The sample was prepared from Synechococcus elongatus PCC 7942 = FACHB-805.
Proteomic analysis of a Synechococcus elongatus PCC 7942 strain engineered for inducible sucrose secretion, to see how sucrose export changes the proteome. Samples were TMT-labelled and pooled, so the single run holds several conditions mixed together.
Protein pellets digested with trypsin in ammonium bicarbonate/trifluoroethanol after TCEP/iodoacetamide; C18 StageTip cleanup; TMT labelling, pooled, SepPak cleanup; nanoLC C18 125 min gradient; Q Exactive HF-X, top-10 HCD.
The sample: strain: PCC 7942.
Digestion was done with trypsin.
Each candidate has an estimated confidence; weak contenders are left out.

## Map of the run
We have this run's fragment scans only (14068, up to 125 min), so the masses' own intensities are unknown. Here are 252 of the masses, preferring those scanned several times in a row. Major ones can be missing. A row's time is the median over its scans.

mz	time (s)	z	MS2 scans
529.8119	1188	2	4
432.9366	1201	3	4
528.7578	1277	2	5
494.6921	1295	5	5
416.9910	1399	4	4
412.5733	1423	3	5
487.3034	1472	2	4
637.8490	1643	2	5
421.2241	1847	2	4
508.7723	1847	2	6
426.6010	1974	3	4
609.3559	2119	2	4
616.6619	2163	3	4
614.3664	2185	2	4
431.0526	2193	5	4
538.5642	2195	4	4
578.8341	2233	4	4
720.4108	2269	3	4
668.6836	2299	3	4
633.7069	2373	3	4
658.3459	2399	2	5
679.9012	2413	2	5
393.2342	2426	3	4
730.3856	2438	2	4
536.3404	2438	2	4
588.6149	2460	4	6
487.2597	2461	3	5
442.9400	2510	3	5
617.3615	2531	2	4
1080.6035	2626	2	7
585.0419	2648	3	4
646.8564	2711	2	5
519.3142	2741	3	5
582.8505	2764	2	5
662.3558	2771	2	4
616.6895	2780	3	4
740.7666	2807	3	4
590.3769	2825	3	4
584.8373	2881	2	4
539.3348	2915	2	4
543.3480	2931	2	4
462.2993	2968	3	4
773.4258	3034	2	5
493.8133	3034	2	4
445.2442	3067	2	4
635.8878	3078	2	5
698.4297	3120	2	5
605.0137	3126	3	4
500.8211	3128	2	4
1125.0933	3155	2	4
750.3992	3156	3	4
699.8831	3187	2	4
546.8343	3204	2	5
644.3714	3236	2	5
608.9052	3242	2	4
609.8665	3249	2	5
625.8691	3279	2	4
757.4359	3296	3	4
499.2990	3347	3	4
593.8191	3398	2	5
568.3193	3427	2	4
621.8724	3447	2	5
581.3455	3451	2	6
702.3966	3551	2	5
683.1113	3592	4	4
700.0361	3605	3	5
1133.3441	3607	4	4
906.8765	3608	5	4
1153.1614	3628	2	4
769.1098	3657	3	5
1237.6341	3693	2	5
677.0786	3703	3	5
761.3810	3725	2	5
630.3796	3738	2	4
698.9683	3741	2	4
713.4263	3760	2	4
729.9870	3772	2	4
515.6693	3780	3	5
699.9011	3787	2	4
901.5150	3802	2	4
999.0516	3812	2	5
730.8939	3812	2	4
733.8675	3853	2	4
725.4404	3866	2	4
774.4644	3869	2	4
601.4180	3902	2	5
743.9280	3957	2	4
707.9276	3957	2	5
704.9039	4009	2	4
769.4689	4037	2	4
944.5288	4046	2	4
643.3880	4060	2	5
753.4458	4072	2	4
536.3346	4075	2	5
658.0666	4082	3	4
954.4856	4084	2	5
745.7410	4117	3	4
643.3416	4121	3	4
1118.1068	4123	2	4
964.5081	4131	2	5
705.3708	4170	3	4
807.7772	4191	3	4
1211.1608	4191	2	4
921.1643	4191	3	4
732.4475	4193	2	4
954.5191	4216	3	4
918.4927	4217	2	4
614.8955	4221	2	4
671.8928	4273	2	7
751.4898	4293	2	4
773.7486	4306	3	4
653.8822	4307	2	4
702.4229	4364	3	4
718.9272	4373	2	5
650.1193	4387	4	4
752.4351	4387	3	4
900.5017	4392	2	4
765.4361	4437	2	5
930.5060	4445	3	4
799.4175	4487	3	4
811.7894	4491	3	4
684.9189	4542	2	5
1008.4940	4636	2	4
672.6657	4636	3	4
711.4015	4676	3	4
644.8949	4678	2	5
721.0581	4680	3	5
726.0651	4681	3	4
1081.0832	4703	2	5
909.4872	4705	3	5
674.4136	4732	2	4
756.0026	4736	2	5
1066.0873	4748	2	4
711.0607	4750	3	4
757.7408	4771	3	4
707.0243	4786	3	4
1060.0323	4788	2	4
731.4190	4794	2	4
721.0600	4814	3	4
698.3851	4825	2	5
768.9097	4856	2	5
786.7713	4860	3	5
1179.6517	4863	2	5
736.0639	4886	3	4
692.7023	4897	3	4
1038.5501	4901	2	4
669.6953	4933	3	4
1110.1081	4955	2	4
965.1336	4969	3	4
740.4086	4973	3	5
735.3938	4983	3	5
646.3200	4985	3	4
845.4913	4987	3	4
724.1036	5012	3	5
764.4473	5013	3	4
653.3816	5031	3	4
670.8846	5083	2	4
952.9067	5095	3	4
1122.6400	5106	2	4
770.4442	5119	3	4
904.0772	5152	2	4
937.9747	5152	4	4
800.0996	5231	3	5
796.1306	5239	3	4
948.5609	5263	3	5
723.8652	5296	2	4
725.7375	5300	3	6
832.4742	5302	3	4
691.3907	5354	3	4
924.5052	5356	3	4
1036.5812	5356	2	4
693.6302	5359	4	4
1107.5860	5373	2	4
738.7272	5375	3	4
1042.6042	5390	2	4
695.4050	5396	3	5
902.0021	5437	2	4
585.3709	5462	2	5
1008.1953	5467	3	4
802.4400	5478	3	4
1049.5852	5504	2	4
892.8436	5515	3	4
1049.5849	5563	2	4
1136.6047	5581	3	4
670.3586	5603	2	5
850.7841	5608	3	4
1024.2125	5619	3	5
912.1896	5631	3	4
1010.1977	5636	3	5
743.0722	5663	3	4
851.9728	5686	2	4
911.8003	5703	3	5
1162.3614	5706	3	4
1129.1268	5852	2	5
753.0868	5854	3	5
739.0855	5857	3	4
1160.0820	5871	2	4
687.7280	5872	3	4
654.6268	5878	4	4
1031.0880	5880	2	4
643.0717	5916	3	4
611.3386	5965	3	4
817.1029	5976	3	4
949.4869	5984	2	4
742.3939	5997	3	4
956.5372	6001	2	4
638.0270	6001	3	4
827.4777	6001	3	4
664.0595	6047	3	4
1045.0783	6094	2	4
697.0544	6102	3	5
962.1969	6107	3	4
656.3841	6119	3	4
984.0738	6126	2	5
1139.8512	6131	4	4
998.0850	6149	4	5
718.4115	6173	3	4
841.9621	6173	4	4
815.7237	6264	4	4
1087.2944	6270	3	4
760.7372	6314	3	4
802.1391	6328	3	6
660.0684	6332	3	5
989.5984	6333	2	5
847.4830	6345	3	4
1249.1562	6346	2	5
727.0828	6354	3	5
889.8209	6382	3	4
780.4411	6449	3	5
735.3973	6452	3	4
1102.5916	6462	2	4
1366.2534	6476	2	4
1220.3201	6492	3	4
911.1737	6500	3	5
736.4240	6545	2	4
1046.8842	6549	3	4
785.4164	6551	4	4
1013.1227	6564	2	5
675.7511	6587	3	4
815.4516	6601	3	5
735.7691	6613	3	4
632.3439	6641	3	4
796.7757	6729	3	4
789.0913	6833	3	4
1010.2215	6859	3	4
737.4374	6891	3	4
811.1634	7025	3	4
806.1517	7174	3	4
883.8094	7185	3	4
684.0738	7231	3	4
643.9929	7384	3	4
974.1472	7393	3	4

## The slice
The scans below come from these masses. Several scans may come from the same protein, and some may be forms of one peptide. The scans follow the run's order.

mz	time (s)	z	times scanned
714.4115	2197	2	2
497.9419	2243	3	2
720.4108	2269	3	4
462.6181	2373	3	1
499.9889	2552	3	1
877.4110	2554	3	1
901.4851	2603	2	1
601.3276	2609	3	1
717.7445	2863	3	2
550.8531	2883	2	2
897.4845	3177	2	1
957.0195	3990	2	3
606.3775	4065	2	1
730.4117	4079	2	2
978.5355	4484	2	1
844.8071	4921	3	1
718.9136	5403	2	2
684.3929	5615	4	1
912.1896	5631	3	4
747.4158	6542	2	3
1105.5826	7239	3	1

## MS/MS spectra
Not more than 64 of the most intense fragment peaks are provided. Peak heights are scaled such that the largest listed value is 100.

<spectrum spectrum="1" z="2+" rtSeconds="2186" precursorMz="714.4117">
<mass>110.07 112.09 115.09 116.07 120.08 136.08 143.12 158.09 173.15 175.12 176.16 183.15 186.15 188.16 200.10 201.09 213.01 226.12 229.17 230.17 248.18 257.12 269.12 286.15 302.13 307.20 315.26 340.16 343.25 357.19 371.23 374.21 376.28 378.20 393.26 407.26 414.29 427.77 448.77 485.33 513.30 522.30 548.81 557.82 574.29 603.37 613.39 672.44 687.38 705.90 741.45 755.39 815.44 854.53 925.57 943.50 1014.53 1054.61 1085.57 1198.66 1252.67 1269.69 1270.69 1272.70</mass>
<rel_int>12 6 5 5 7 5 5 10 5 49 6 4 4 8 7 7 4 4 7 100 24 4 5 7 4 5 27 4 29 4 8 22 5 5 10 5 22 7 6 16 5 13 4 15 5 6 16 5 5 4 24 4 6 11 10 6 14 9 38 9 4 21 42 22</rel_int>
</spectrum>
Explained peaks:
ion	m/z
y1 +R	175.12
y3 +AQ	374.21
y5 +AE	574.29
y6 +L	687.38
y7 +Q	815.44
y8 +Q	943.50
y9 +A	1014.53
y10 +A	1085.57
b1 +(+229.16)-I	343.25
b2 +A	414.29
b3 +A	485.33
b4 +Q	613.39
b5 +Q	741.45
b6 +L	854.53
b7 +A	925.57
b8 +E	1054.61
y1-17	158.09
y2-17	286.15
y3-17	357.19
a1	315.26
p-17^2	705.90
int(AQ)	200.10
int(AE)	201.09
int(QQ)	257.12
imm R-17	112.09
cleaved tag	230.17
Best candidate: (+229.16)-IAAQQLAEAQR, probability 0.99

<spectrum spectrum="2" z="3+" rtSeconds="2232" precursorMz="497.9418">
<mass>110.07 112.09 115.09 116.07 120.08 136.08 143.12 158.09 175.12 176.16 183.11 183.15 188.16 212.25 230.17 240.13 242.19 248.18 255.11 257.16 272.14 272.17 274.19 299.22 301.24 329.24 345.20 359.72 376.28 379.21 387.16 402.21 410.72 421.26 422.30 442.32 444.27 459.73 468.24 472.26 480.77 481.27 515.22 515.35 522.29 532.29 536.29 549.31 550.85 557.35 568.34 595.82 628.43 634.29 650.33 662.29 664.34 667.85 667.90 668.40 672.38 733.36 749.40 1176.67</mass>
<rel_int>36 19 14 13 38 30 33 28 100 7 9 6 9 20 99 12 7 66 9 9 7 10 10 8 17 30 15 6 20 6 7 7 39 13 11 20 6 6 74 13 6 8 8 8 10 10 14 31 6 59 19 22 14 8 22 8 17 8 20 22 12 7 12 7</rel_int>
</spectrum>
Explained peaks:
ion	m/z
y1 +R	175.12
y2 +V	274.19
y3 +F	421.26
y4 +Q	549.31
y5 +D	664.34
y6^2 +R	410.72
y7^2 +D	468.24
b1 +(+229.16)-V	329.24
b2 +L	442.32
b3 +D	557.35
b4 +D	672.38
b6^2 +RD	472.26
b7^2 +Q	536.29
y1-17	158.09
y2-17	257.16
y4-17	532.29
y6-17^2	402.21
y7-17^2	459.73
a1	301.24
int(DR)	272.14
int(DDR)	387.16
int(DRDQ)	515.22
imm R-17	112.09
imm F	120.08
cleaved tag	230.17
Best candidate: (+229.16)-VLDDRDQFVR, probability 0.99

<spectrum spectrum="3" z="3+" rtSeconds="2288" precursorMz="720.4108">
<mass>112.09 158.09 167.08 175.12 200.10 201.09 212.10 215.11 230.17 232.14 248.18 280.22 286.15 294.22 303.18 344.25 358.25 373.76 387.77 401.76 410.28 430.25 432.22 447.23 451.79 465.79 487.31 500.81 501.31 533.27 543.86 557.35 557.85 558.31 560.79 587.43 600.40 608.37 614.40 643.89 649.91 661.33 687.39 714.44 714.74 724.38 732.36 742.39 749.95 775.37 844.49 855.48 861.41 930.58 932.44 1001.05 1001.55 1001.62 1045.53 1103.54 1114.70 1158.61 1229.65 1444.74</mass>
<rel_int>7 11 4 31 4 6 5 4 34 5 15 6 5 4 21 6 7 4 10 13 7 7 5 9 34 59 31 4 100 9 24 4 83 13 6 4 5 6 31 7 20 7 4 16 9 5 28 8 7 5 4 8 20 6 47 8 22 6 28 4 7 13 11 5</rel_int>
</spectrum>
Explained peaks:
ion	m/z
y1 +R	175.12
y2 +G	232.14
y3 +A	303.18
y4 +E	432.22
y5 +T	533.27
y6 +Q	661.33
y7 +A	732.36
y8 +E	861.41
y9 +A	932.44
y10 +I	1045.53
y11 +L	1158.61
y12 +A	1229.65
y14 +SQ	1444.74
b1 +(+229.16)-K(+229.16)	587.43
b1^2	294.22
b2^2 +Q	358.25
b3^2 +S	401.76
b4 +Q	930.58
b4^2	465.79
b5 +A	1001.62
b5^2	501.31
b6 +L	1114.70
b6^2	557.85
b7^2 +I	614.40
b8^2 +A	649.91
b9^2 +E	714.44
b10^2 +A	749.95
y1-17	158.09
y2-17	215.11
y3-17	286.15
p-17^3	714.74
int(QA)	200.10
int(AE)	201.09
imm R-17	112.09
cleaved tag	230.17
Best candidate: (+229.16)-K(+229.16)QSQALIAEAQTEAGR, probability 0.99

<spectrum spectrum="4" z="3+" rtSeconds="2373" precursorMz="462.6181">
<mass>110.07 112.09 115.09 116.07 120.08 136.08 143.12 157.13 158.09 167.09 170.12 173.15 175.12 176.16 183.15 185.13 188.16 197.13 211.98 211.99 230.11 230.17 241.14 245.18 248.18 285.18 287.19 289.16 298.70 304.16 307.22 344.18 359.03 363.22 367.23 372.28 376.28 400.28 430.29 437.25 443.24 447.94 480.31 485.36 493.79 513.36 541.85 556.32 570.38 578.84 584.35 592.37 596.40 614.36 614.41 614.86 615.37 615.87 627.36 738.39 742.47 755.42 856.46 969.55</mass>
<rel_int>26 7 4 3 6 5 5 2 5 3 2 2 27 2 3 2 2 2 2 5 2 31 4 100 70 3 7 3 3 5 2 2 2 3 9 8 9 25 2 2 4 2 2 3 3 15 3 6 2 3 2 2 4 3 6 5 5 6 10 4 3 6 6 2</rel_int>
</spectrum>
Explained peaks:
ion	m/z
y1 +R	175.12
y2 +E	304.16
y7^2	437.25
y8^2 +L	493.79
b1 +(+229.16)-G	287.19
b2 +L	400.28
b3 +L	513.36
b4 +T	614.41
b5 +Q	742.47
b8^2 +ALR	541.85
y1-17	158.09
y3-17	443.24
y4-17	556.32
y5-17	627.36
y6-17	755.42
y7-17	856.46
y8-17	969.55
b4-18	596.40
a2	372.28
a3	485.36
imm R-17	112.09
cleaved tag	230.17
Best candidate: (+229.16)-GLLTQALRER, probability 0.99

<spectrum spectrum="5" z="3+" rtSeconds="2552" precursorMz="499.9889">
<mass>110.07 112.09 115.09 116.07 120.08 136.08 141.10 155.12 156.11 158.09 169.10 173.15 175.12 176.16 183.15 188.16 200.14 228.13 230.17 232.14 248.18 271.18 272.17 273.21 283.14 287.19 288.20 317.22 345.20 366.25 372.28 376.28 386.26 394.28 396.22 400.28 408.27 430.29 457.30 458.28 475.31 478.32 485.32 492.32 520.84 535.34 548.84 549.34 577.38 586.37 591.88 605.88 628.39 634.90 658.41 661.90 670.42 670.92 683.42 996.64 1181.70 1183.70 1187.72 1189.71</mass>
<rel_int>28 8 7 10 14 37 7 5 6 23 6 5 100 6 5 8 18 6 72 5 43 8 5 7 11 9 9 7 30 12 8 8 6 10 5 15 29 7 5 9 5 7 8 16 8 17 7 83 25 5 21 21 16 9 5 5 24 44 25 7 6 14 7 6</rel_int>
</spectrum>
Explained peaks:
ion	m/z
y1 +R	175.12
y2 +L	288.20
y5 +ANL	586.37
y6 +P	683.42
y7^2 +K(+229.16)	520.84
y8^2 +I	577.38
b1 +(+229.16)-D	345.20
b2 +I	458.28
b3^2 +K(+229.16)	408.27
b5^2 +PA	492.32
b6^2 +N	549.34
b7^2 +L	605.88
y1-17	158.09
y2-17	271.18
a2	430.29
int(PAN)	283.14
int(PANL)	396.22
imm R-17	112.09
cleaved tag	230.17
Best candidate: (+229.16)-DIK(+229.16)PANLLR, probability 0.99

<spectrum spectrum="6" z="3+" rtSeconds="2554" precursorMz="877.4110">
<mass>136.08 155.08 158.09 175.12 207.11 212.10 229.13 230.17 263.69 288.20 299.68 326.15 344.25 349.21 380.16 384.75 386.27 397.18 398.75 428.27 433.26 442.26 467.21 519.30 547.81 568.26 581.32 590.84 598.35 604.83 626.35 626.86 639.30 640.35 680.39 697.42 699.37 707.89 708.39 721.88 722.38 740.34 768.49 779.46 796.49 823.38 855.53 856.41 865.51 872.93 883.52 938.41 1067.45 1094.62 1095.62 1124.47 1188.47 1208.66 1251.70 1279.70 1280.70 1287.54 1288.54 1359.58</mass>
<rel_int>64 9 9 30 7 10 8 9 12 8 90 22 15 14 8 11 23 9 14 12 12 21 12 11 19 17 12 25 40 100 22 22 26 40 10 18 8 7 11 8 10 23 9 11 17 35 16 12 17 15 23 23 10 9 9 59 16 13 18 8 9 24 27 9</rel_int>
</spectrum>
Explained peaks: no assignments
Best candidate: no reliable match

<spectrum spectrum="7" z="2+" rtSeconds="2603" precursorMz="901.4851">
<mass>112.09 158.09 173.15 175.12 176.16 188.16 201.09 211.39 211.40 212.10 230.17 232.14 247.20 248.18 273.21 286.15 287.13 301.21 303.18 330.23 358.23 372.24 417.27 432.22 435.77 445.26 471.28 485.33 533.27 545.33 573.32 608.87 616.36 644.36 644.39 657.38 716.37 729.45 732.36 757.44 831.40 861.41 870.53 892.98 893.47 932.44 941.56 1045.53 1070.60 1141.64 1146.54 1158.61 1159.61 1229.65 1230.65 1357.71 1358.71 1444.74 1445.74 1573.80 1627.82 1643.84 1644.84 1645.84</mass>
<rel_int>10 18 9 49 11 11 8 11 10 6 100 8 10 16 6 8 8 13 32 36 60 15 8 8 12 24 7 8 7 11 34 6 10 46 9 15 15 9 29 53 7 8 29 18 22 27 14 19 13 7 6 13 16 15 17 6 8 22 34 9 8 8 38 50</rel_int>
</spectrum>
Against scan 3, this peptide measures about 357.25 Da lighter. Shared peaks include scan 3's y5, y7, y8, y9, y10, y11, y12 and y14. Moved by the same mass: that scan's b4 to 573.32 (b3 here), b5 to 644.36 (b4 here), b6 to 757.44 (b5 here).
Explained peaks:
ion	m/z
y1 +R	175.12
y2 +G	232.14
y3 +A	303.18
y4 +E	432.22
y5 +T	533.27
y7 +AQ	732.36
y8 +E	861.41
y9 +A	932.44
y10 +I	1045.53
y11 +L	1158.61
y12 +A	1229.65
y13 +Q	1357.71
y14 +S	1444.74
b1 +(+229.16)-Q	358.23
b2 +S	445.26
b3 +Q	573.32
b4 +A	644.36
b5 +L	757.44
b6 +I	870.53
b7 +A	941.56
b8 +E	1070.60
b9 +A	1141.64
y1-17	158.09
y3-17	286.15
a1	330.23
a2	417.27
a3	545.33
a4	616.36
a5	729.45
p-17^2	892.98
int(AE)	201.09
int(SQA)	287.13
imm R-17	112.09
cleaved tag	230.17
p-17^2 13C	893.47
y11 13C	1159.61
y12 13C	1230.65
y13 13C	1358.71
y14 13C	1445.74
Best candidate: (+229.16)-QSQALIAEAQTEAGR, probability 0.99
Probably co-isolated: (+229.16)-AAIGDISDDNAVQER, 2+, precursor 901.96. Ions: b2 372.24, b3 485.33, b5 657.38, y6 716.37, y7 831.40, y10 1146.54

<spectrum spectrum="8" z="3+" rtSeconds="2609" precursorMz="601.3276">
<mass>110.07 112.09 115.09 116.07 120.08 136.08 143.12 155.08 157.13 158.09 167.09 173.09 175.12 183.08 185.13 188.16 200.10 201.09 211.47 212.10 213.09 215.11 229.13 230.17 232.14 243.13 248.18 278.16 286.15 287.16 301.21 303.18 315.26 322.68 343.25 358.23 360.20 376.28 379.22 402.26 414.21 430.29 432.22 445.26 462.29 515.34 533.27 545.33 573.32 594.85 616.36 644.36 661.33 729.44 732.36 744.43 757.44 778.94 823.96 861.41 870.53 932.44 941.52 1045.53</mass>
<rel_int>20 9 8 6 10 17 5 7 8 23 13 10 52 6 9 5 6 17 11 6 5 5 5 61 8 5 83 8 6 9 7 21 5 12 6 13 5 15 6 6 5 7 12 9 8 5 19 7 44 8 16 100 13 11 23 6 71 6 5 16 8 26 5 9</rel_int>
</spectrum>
The same neutral mass as scan 7, in a different charge state and at about the same time. The peaks in common include scan 7's y2, y3, y4, y5, y7, y8, y9 and y10.
Explained peaks:
ion	m/z
y1 +R	175.12
y2 +G	232.14
y3 +A	303.18
y4 +E	432.22
y5 +T	533.27
y6 +Q	661.33
y7 +A	732.36
y8 +E	861.41
y9 +A	932.44
y10 +I	1045.53
b1 +(+229.16)-Q	358.23
b2 +S	445.26
b3 +Q	573.32
b4 +A	644.36
b5 +L	757.44
b6 +I	870.53
y1-17	158.09
y2-17	215.11
y3-17	286.15
y4-18	414.21
a3	545.33
a4	616.36
a5	729.44
int(AL-28)	157.13
int(AE-28)	173.09
int(AE-18)	183.08
int(AL)	185.13
int(QA)	200.10
int(AE)	201.09
imm R-17	112.09
cleaved tag	230.17
Best candidate: (+229.16)-QSQALIAEAQTEAGR, probability 0.99

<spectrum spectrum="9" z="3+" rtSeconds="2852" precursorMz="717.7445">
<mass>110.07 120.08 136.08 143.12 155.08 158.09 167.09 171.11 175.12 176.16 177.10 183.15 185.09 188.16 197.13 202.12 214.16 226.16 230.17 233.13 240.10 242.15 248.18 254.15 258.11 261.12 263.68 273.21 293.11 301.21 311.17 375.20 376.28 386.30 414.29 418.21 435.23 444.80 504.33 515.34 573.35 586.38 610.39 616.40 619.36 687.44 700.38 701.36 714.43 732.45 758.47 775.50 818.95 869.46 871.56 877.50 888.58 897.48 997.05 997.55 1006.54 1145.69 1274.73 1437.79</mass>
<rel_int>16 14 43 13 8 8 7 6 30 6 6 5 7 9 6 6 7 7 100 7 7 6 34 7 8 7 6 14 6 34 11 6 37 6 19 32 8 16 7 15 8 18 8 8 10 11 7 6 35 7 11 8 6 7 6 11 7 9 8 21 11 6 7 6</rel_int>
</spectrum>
Explained peaks:
ion	m/z
y1 +K(+229.16)	376.28
y5	775.50
y6 +L	888.58
y6^2	444.80
y8 +QE	1145.69
y8^2	573.35
y9 +E	1274.73
y10 +Y	1437.79
y12^2 +AQ	818.95
y13^2 +T	869.46
b1 +(+229.16)-A	301.21
b2 +L	414.29
b3 +T	515.34
b4 +A	586.38
b5 +Q	714.43
b6 +Y	877.50
b7 +E	1006.54
y3-17	616.40
y4-17	687.44
y5-17	758.47
y6-17	871.56
a1	273.21
a2	386.30
int(EQ-18)	240.10
int(EQ)	258.11
int(YE)	293.11
imm Y	136.08
cleaved tag	230.17
Best candidate: (+229.16)-ALTAQYEQELAATRK(+229.16), probability 0.99

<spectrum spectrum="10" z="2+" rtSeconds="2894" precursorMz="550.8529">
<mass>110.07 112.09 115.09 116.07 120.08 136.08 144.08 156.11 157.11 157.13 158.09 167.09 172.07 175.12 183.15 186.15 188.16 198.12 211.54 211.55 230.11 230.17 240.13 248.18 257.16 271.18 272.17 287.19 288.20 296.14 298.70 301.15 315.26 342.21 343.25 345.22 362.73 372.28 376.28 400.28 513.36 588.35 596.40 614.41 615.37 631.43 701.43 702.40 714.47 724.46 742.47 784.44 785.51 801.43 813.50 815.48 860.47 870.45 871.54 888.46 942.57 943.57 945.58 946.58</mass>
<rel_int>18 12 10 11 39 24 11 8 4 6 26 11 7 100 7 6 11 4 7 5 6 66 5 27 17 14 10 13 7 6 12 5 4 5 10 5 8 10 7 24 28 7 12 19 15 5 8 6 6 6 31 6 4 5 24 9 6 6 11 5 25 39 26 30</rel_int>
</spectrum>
Compared with scan 4, this peptide measures about 285.14 Da lighter. Recurring here: scan 4's b1, b2, b3, b4, b5 and y1.
Explained peaks:
ion	m/z
y1 +R	175.12
y2 +L	288.20
y5 +TQA	588.35
y6 +L	701.43
b1 +(+229.16)-G	287.19
b2 +L	400.28
b3 +L	513.36
b4 +T	614.41
b5 +Q	742.47
b6 +A	813.50
y1-18	157.11
y1-17	158.09
y2-17	271.18
y3-17	342.21
b4-18	596.40
b5-18	724.46
a2	372.28
a5	714.47
a6	785.51
int(TQA)	301.15
imm R-17	112.09
cleaved tag	230.17
Best candidate: (+229.16)-GLLTQALR, probability 0.99

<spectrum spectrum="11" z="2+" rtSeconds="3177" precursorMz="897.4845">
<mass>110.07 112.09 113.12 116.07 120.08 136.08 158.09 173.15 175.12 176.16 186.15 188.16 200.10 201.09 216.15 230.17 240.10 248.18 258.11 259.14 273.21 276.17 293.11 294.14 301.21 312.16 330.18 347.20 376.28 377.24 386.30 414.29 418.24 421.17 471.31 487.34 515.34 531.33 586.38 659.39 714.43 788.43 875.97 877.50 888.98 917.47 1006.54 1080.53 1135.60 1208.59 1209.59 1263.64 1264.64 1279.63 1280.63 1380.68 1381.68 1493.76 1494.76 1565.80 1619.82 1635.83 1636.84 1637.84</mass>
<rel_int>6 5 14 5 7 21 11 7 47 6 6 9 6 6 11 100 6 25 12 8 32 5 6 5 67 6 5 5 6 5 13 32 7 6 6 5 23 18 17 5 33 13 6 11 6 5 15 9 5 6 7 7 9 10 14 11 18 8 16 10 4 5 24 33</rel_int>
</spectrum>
Relative to scan 9, this peptide measures about 357.26 Da lighter. Recurring here: scan 9's b1, b2, b3, b4, b5, b6 and b7. Moved by the same mass: that scan's y5 to 418.24 (y4 here), y6 to 531.33 (y5 here), y8 to 788.43 (y7 here), y9 to 917.47 (y8 here), y10 to 1080.53 (y9 here).
Explained peaks:
ion	m/z
y1 +R	175.12
y2 +T	276.17
y3 +A	347.20
y4 +A	418.24
y5 +L	531.33
y7 +QE	788.43
y8 +E	917.47
y9 +Y	1080.53
y10 +Q	1208.59
y11 +A	1279.63
y12 +T	1380.68
y13 +L	1493.76
b1 +(+229.16)-A	301.21
b2 +L	414.29
b3 +T	515.34
b4 +A	586.38
b5 +Q	714.43
b6 +Y	877.50
b7 +E	1006.54
b9 +QE	1263.64
y1-17	158.09
y2-17	259.14
y3-17	330.18
a1	273.21
a2	386.30
a3	487.34
int(AQ)	200.10
int(EQ-18)	240.10
int(EQ)	258.11
int(YE)	293.11
int(QYE)	421.17
imm R-17	112.09
imm Y	136.08
cleaved tag	230.17
y10 13C	1209.59
b9 13C	1264.64
y11 13C	1280.63
y12 13C	1381.68
Best candidate: (+229.16)-ALTAQYEQELAATR, probability 0.99

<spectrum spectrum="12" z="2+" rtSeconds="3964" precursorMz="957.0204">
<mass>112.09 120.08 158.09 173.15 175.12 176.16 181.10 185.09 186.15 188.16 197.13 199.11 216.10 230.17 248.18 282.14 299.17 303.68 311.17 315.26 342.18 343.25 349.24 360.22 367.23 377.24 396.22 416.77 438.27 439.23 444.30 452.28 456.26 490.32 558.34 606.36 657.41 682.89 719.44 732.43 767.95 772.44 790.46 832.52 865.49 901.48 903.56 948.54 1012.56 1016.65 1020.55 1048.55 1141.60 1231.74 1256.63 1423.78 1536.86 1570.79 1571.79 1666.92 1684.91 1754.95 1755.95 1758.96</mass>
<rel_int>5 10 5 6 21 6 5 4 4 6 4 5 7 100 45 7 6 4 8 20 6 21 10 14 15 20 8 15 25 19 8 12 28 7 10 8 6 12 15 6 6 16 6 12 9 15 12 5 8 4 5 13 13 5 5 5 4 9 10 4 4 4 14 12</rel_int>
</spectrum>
Explained peaks:
ion	m/z
y1 +R	175.12
y4 +PPS	456.26
y8	865.49
y9 +F	1012.56
y10 +E	1141.60
y11 +D	1256.63
y14 +TNV	1570.79
b1 +(+229.16)-I	343.25
b2 +T	444.30
b3 +N	558.34
b4 +V	657.41
b5 +D	772.44
b6 +E	901.48
b7 +F	1048.55
y1-17	158.09
y3-17	342.18
y4-17	439.23
a1	315.26
a7	1020.55
int(PPS)	282.14
int(PVN)	311.17
imm R-17	112.09
imm F	120.08
cleaved tag	230.17
y14 13C	1571.79
Best candidate: (+229.16)-ITNVDEFPVNVPPSR, probability 0.99

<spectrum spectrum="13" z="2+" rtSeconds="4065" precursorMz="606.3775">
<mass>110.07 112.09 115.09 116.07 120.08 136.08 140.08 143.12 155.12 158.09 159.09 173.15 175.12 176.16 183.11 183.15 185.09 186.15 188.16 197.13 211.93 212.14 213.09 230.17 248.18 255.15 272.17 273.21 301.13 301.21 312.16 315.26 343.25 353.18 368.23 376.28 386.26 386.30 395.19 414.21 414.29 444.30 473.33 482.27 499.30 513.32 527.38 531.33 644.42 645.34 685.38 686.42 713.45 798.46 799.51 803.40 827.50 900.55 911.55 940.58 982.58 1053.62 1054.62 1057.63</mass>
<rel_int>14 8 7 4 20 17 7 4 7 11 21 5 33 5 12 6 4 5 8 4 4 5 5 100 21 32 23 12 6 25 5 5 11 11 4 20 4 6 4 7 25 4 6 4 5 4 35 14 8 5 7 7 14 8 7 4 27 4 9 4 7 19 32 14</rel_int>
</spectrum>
Explained peaks:
ion	m/z
y1 +R	175.12
y2 +P	272.17
y4 +NL	499.30
y5 +W	685.38
y6 +L	798.46
y7 +I	911.55
b1 +(+229.16)-A	301.21
b2 +I	414.29
b3 +L	527.38
b4 +W	713.45
b5 +N	827.50
b6 +L	940.58
y1-17	158.09
y2-17	255.15
y3-17	368.23
y4-17	482.27
a1	273.21
a2	386.30
a5	799.51
int(LWN)	414.21
imm R-17	112.09
imm W	159.09
cleaved tag	230.17
Best candidate: (+229.16)-AILWNLPR, probability 0.99

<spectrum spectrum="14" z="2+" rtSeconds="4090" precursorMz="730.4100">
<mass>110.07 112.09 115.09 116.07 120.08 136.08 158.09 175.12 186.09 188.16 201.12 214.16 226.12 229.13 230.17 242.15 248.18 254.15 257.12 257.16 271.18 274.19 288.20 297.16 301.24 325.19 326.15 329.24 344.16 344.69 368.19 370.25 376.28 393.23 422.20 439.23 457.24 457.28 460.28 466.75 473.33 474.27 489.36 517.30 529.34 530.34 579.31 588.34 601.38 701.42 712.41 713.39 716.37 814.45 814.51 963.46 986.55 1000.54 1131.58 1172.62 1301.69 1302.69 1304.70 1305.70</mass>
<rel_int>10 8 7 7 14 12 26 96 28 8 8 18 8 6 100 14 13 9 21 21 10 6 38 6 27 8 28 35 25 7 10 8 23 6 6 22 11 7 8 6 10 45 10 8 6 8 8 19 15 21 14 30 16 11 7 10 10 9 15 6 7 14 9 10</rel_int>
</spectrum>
Explained peaks:
ion	m/z
y1 +R	175.12
y2 +I	288.20
y4 +GE	474.27
y10	1000.54
y11 +M	1131.58
b1 +(+229.16)-V	329.24
b2 +M	460.28
b3 +G	517.30
b4 +A	588.34
b5 +L	701.42
b6 +L	814.51
b8 +GD	986.55
b10 +GE	1172.62
y1-17	158.09
y2-17	271.18
y4-17	457.24
a1	301.24
int(GAL)	242.15
imm R-17	112.09
cleaved tag	230.17
Best candidate: (+229.16)-VMGALLGDGEIR, probability 0.99

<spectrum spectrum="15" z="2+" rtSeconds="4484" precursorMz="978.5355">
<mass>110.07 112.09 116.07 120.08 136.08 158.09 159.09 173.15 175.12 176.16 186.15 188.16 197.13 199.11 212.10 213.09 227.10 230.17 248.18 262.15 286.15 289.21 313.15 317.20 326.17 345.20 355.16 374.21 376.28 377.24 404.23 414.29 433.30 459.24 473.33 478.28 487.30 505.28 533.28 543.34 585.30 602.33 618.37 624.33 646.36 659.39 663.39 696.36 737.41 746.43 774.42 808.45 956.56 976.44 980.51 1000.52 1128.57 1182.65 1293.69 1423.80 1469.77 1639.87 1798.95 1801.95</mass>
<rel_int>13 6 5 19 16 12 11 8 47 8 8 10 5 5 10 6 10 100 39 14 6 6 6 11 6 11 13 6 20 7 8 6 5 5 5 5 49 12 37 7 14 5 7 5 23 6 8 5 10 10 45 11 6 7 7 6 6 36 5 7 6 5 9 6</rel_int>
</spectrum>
Explained peaks:
ion	m/z
y1 +R	175.12
y3 +AQ	374.21
y4 +L	487.30
y5 +D	602.33
y8 +QLL	956.56
y10 +PE	1182.65
y12 +LQ	1423.80
y14 +SE	1639.87
b1 +(+229.16)-S	317.20
b2 +S	404.23
b3 +E	533.28
b4 +L	646.36
b5 +Q	774.42
b7 +PE	1000.52
b8 +Q	1128.57
b11 +LLD	1469.77
y1-17	158.09
y2-17	286.15
y5-17	585.30
y11-17	1293.69
a1	289.21
a3	505.28
a4	618.37
a5	746.43
int(PE-28)	199.11
int(PE)	227.10
int(QPE)	355.16
int(PEQLLD)	696.36
imm R-17	112.09
cleaved tag	230.17
Best candidate: (+229.16)-SSELQPEQLLDLAQR, probability 0.99

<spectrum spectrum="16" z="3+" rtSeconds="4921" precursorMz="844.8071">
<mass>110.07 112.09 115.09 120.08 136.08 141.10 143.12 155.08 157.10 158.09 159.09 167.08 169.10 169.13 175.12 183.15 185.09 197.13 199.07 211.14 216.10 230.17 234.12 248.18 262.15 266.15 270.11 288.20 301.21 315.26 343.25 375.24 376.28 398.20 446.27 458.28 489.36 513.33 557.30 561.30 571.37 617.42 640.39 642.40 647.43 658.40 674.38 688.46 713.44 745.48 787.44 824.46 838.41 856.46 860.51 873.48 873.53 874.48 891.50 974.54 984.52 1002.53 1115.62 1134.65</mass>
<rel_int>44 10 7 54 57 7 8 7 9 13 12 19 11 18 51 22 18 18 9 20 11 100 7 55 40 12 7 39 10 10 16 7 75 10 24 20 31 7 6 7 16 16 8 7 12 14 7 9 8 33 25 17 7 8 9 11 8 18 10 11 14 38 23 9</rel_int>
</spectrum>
Explained peaks:
ion	m/z
y1 +K(+229.16)	376.28
y2 +L	489.36
y3 +Q	617.42
y4 +A	688.46
y5 +G	745.48
y6 +Q	873.53
y8 +NF	1134.65
b1 +(+229.16)-I	343.25
b2 +D	458.28
b3 +L	571.37
b4 +S	658.40
b5 +E	787.44
b6 +S	874.48
b7 +Q	1002.53
b8 +L	1115.62
b4-18	640.39
b6-18	856.46
b7-18	984.52
a1	315.26
a7	974.54
int(PSVN)	398.20
imm F	120.08
cleaved tag	230.17
Best candidate: (+229.16)-IDLSESQLPSVNFQGAQLK(+229.16), probability 0.99

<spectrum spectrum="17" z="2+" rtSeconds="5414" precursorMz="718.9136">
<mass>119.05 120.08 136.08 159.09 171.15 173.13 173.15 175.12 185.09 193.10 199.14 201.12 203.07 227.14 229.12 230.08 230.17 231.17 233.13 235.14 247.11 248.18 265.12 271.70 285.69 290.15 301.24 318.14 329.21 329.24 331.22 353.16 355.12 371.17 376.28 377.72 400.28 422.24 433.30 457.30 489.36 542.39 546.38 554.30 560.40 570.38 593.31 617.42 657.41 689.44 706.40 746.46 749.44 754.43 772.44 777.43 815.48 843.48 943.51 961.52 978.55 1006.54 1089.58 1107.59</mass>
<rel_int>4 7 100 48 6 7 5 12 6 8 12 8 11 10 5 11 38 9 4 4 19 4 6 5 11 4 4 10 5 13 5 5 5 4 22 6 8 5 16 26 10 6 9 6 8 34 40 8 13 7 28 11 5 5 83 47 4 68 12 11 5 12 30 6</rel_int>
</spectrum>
Explained peaks:
ion	m/z
y2 +VL	231.17
b1 +(+229.16)-V	329.24
b2 +A	400.28
b3 +G	457.30
b4 +I	570.38
b5 +S	657.41
b6 +D	772.44
b7 +A	843.48
b8 +Y	1006.54
b9 +T	1107.59
b6-18	754.43
b9-18	1089.58
a1	301.24
a4	542.39
a7	815.48
a8	978.55
int(VV-28)	171.15
int(IS-28)	173.13
int(VV)	199.14
int(IS)	201.12
int(SD)	203.07
int(YT-18)	247.11
int(YT)	265.12
imm Y	136.08
cleaved tag	230.17
Best candidate: (+229.16)-VAGISDAYTVVL, probability 0.99

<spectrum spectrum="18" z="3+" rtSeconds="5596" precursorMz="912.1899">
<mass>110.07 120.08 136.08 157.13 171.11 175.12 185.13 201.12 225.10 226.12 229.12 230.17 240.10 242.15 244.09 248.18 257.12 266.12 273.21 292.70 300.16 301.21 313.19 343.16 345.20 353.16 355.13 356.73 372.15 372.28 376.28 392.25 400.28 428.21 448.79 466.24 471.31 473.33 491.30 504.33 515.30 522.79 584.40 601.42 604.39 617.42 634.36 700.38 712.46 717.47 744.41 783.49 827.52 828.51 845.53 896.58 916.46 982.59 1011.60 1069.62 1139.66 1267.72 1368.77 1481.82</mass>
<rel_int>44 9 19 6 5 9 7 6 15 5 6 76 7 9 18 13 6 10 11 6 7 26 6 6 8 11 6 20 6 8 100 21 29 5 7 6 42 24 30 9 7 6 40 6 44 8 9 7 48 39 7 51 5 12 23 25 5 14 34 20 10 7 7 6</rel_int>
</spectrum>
Explained peaks:
ion	m/z
y1 +K(+229.16)	376.28
y2 +D	491.30
y3 +L	604.39
y4 +I	717.47
y5 +Q	845.53
y6 +H	982.59
y7 +S	1069.62
y10 +DAL	1368.77
b1 +(+229.16)-A	301.21
b2 +V	400.28
b3 +A	471.31
b4 +L	584.40
b5 +Q	712.46
b6 +A	783.49
b7 +L	896.58
b8 +D	1011.60
b9 +Q	1139.66
b10 +Q	1267.72
b12 +VD	1481.82
y5-18	827.52
y5-17	828.51
a1	273.21
a2	372.28
int(AL-28)	157.13
int(VA)	171.11
int(AL)	185.13
int(LS)	201.12
int(SH)	225.10
int(LD)	229.12
int(LQ)	242.15
int(DQ)	244.09
int(QQ)	257.12
int(HQ)	266.12
int(ALD)	300.16
int(ALQ)	313.19
int(QVD)	343.16
int(SHQ)	353.16
int(DQQ)	372.15
int(QALD)	428.21
int(LSHQ)	466.24
imm H	110.07
cleaved tag	230.17
Best candidate: (+229.16)-AVALQALDQQVDALSHQILDK(+229.16), probability 0.99

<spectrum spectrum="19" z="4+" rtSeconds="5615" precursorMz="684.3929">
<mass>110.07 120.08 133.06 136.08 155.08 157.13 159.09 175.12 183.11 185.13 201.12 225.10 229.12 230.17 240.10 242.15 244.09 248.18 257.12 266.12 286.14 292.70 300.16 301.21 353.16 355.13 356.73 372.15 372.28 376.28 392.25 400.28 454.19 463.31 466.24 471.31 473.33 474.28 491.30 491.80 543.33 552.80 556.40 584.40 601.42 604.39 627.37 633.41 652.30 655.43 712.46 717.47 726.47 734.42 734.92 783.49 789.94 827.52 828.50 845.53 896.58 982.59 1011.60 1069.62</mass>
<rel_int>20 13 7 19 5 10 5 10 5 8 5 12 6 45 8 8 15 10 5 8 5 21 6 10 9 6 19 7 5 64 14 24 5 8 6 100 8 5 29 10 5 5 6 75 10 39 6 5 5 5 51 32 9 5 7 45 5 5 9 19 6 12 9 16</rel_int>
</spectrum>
Same neutral mass as scan 18, at another charge and at about the same time. Recurring here: that scan's b8, y1, y2, y3, y4, y5, y6 and y7.
Explained peaks:
ion	m/z
y1 +K(+229.16)	376.28
y2 +D	491.30
y3 +L	604.39
y4 +I	717.47
y5 +Q	845.53
y6 +H	982.59
y6^2	491.80
y7 +S	1069.62
y9^2 +AL	627.37
y11^2 +VD	734.42
b1 +(+229.16)-A	301.21
b2 +V	400.28
b3 +A	471.31
b4 +L	584.40
b5 +Q	712.46
b6 +A	783.49
b7 +L	896.58
b8 +D	1011.60
y2-17	474.28
y5-18	827.52
y5-17	828.50
y12-17^2	789.94
a2	372.28
a4	556.40
int(AL-28)	157.13
int(LS-18)	183.11
int(AL)	185.13
int(LS)	201.12
int(SH)	225.10
int(LD)	229.12
int(LQ)	242.15
int(DQ)	244.09
int(QQ)	257.12
int(HQ)	266.12
int(VDA)	286.14
int(ALD)	300.16
int(SHQ)	353.16
int(DQQ)	372.15
int(LSHQ)	466.24
imm H	110.07
cleaved tag	230.17
y11^2 13C	734.92
Best candidate: (+229.16)-AVALQALDQQVDALSHQILDK(+229.16), probability 0.99

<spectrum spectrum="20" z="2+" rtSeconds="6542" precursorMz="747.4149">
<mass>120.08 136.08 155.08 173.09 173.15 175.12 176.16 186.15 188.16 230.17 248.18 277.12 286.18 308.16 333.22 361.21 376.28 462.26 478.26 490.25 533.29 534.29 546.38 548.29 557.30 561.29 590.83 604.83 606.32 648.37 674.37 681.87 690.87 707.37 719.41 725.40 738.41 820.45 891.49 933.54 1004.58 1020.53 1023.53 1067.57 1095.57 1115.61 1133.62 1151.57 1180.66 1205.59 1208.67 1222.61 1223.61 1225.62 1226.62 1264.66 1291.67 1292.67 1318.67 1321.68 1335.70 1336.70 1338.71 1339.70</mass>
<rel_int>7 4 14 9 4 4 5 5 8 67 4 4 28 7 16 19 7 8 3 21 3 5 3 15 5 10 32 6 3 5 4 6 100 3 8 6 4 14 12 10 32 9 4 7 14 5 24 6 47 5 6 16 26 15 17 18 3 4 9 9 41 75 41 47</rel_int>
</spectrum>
Explained peaks: no assignments
Best candidate: no confident match

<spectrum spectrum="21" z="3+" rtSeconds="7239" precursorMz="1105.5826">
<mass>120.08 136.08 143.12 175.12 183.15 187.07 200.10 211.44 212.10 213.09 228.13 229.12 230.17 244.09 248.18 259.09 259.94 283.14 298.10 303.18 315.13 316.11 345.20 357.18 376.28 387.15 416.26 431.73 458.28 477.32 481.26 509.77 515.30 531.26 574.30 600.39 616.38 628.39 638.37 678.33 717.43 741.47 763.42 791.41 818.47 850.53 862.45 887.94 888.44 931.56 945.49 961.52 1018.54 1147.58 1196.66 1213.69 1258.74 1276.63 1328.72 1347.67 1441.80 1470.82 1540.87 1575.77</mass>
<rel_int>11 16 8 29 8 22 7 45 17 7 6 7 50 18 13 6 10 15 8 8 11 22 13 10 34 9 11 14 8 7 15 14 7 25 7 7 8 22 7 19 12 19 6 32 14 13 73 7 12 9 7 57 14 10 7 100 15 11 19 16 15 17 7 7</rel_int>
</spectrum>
Explained peaks:
ion	m/z
y1 +R	175.12
y2 +Q	303.18
y3 +L	416.26
y5 +SI	616.38
y6 +T	717.43
y7 +T	818.47
y8 +L	931.56
y11 +PNA	1213.69
y12 +D	1328.72
y13 +L	1441.80
y14 +V	1540.87
b3 +(+229.16)-GED	531.26
b4 +F	678.33
b5 +L	791.41
b6 +A	862.45
b7 +V	961.52
b8 +G	1018.54
b9 +E	1147.58
b10 +E	1276.63
b11 +A	1347.67
b13 +LD	1575.77
y11-17	1196.66
a5	763.42
int(GE)	187.07
int(QA)	200.10
int(PN)	212.10
int(DP)	213.09
int(AVG)	228.13
int(LD)	229.12
int(DQ)	244.09
int(EE)	259.09
int(PNA)	283.14
int(GEE-18)	298.10
int(DQA)	315.13
int(GEE)	316.11
int(LDQ)	357.18
int(GEEA)	387.15
imm F	120.08
cleaved tag	230.17
Best candidate: (+229.16)-GEDFLAVGEEALDQAVLDPNALTTSILQR, probability 0.99

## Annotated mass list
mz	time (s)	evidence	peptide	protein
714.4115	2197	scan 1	(+229.16)-IAAQQLAEAQR	atpF2
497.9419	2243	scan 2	(+229.16)-VLDDRDQFVR	atpF2
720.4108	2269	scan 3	(+229.16)-K(+229.16)QSQALIAEAQTEAGR	atpF2
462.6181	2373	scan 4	(+229.16)-GLLTQALRER	D-3-phosphoglycerate dehydrogenase (Q31N38)
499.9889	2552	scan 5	(+229.16)-DIK(+229.16)PANLLR	Serine/threonine-protein kinase B (Q31NP5)
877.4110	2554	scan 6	unknown	-
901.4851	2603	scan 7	(+229.16)-QSQALIAEAQTEAGR	atpF2
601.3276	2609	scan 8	(+229.16)-QSQALIAEAQTEAGR	atpF2
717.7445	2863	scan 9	(+229.16)-ALTAQYEQELAATRK(+229.16)	atpF2
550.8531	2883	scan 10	(+229.16)-GLLTQALR	D-3-phosphoglycerate dehydrogenase (Q31N38)
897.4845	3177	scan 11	(+229.16)-ALTAQYEQELAATR	atpF2
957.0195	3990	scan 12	(+229.16)-ITNVDEFPVNVPPSR	D-3-phosphoglycerate dehydrogenase (Q31N38)
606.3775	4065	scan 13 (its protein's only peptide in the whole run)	(+229.16)-AILWNLPR	HTH cro/C1-type domain-containing protein (Q31LT1) (rests on one peptide)
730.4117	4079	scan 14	(+229.16)-VMGALLGDGEIR	D-3-phosphoglycerate dehydrogenase (Q31N38)
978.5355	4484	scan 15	(+229.16)-SSELQPEQLLDLAQR	Modulator of DNA gyrase (Q31MV0)
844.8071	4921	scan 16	(+229.16)-IDLSESQLPSVNFQGAQLK(+229.16)	Serine/threonine-protein kinase B (Q31NP5)
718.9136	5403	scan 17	(+229.16)-VAGISDAYTVVL	D-3-phosphoglycerate dehydrogenase (Q31N38)
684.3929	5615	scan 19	(+229.16)-AVALQALDQQVDALSHQILDK(+229.16)	atpF2
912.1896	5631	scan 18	(+229.16)-AVALQALDQQVDALSHQILDK(+229.16)	atpF2
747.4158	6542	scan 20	unknown	-
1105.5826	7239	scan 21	(+229.16)-GEDFLAVGEEALDQAVLDPNALTTSILQR	Modulator of DNA gyrase (Q31MV0)

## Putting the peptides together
- Scans 1, 2, 3, 7, 8, 9, 11, 18 and 19: 7 peptides of ATP synthase subunit b' (atpF2, Q31RF4). These scans cover residues 51-60, 75-115 and 133-153 of its 158 residues.
- Scans 4, 10, 12, 14 and 17: 5 peptides of D-3-phosphoglycerate dehydrogenase (Synpcc7942_1501, Q31N38). These scans cover residues 390-399, 446-472 and 535-546 of its 546 residues.
- Scans 5 and 16: 2 peptides of Serine/threonine-protein kinase B (Synpcc7942_1294, Q31NP5). These scans cover residues 163-171 and 405-423 of its 522 residues.
- Scans 15 and 21: 2 peptides of Modulator of DNA gyrase (Synpcc7942_1589, Q31MV0). These scans cover residues 2-16 and 173-201 of its 429 residues.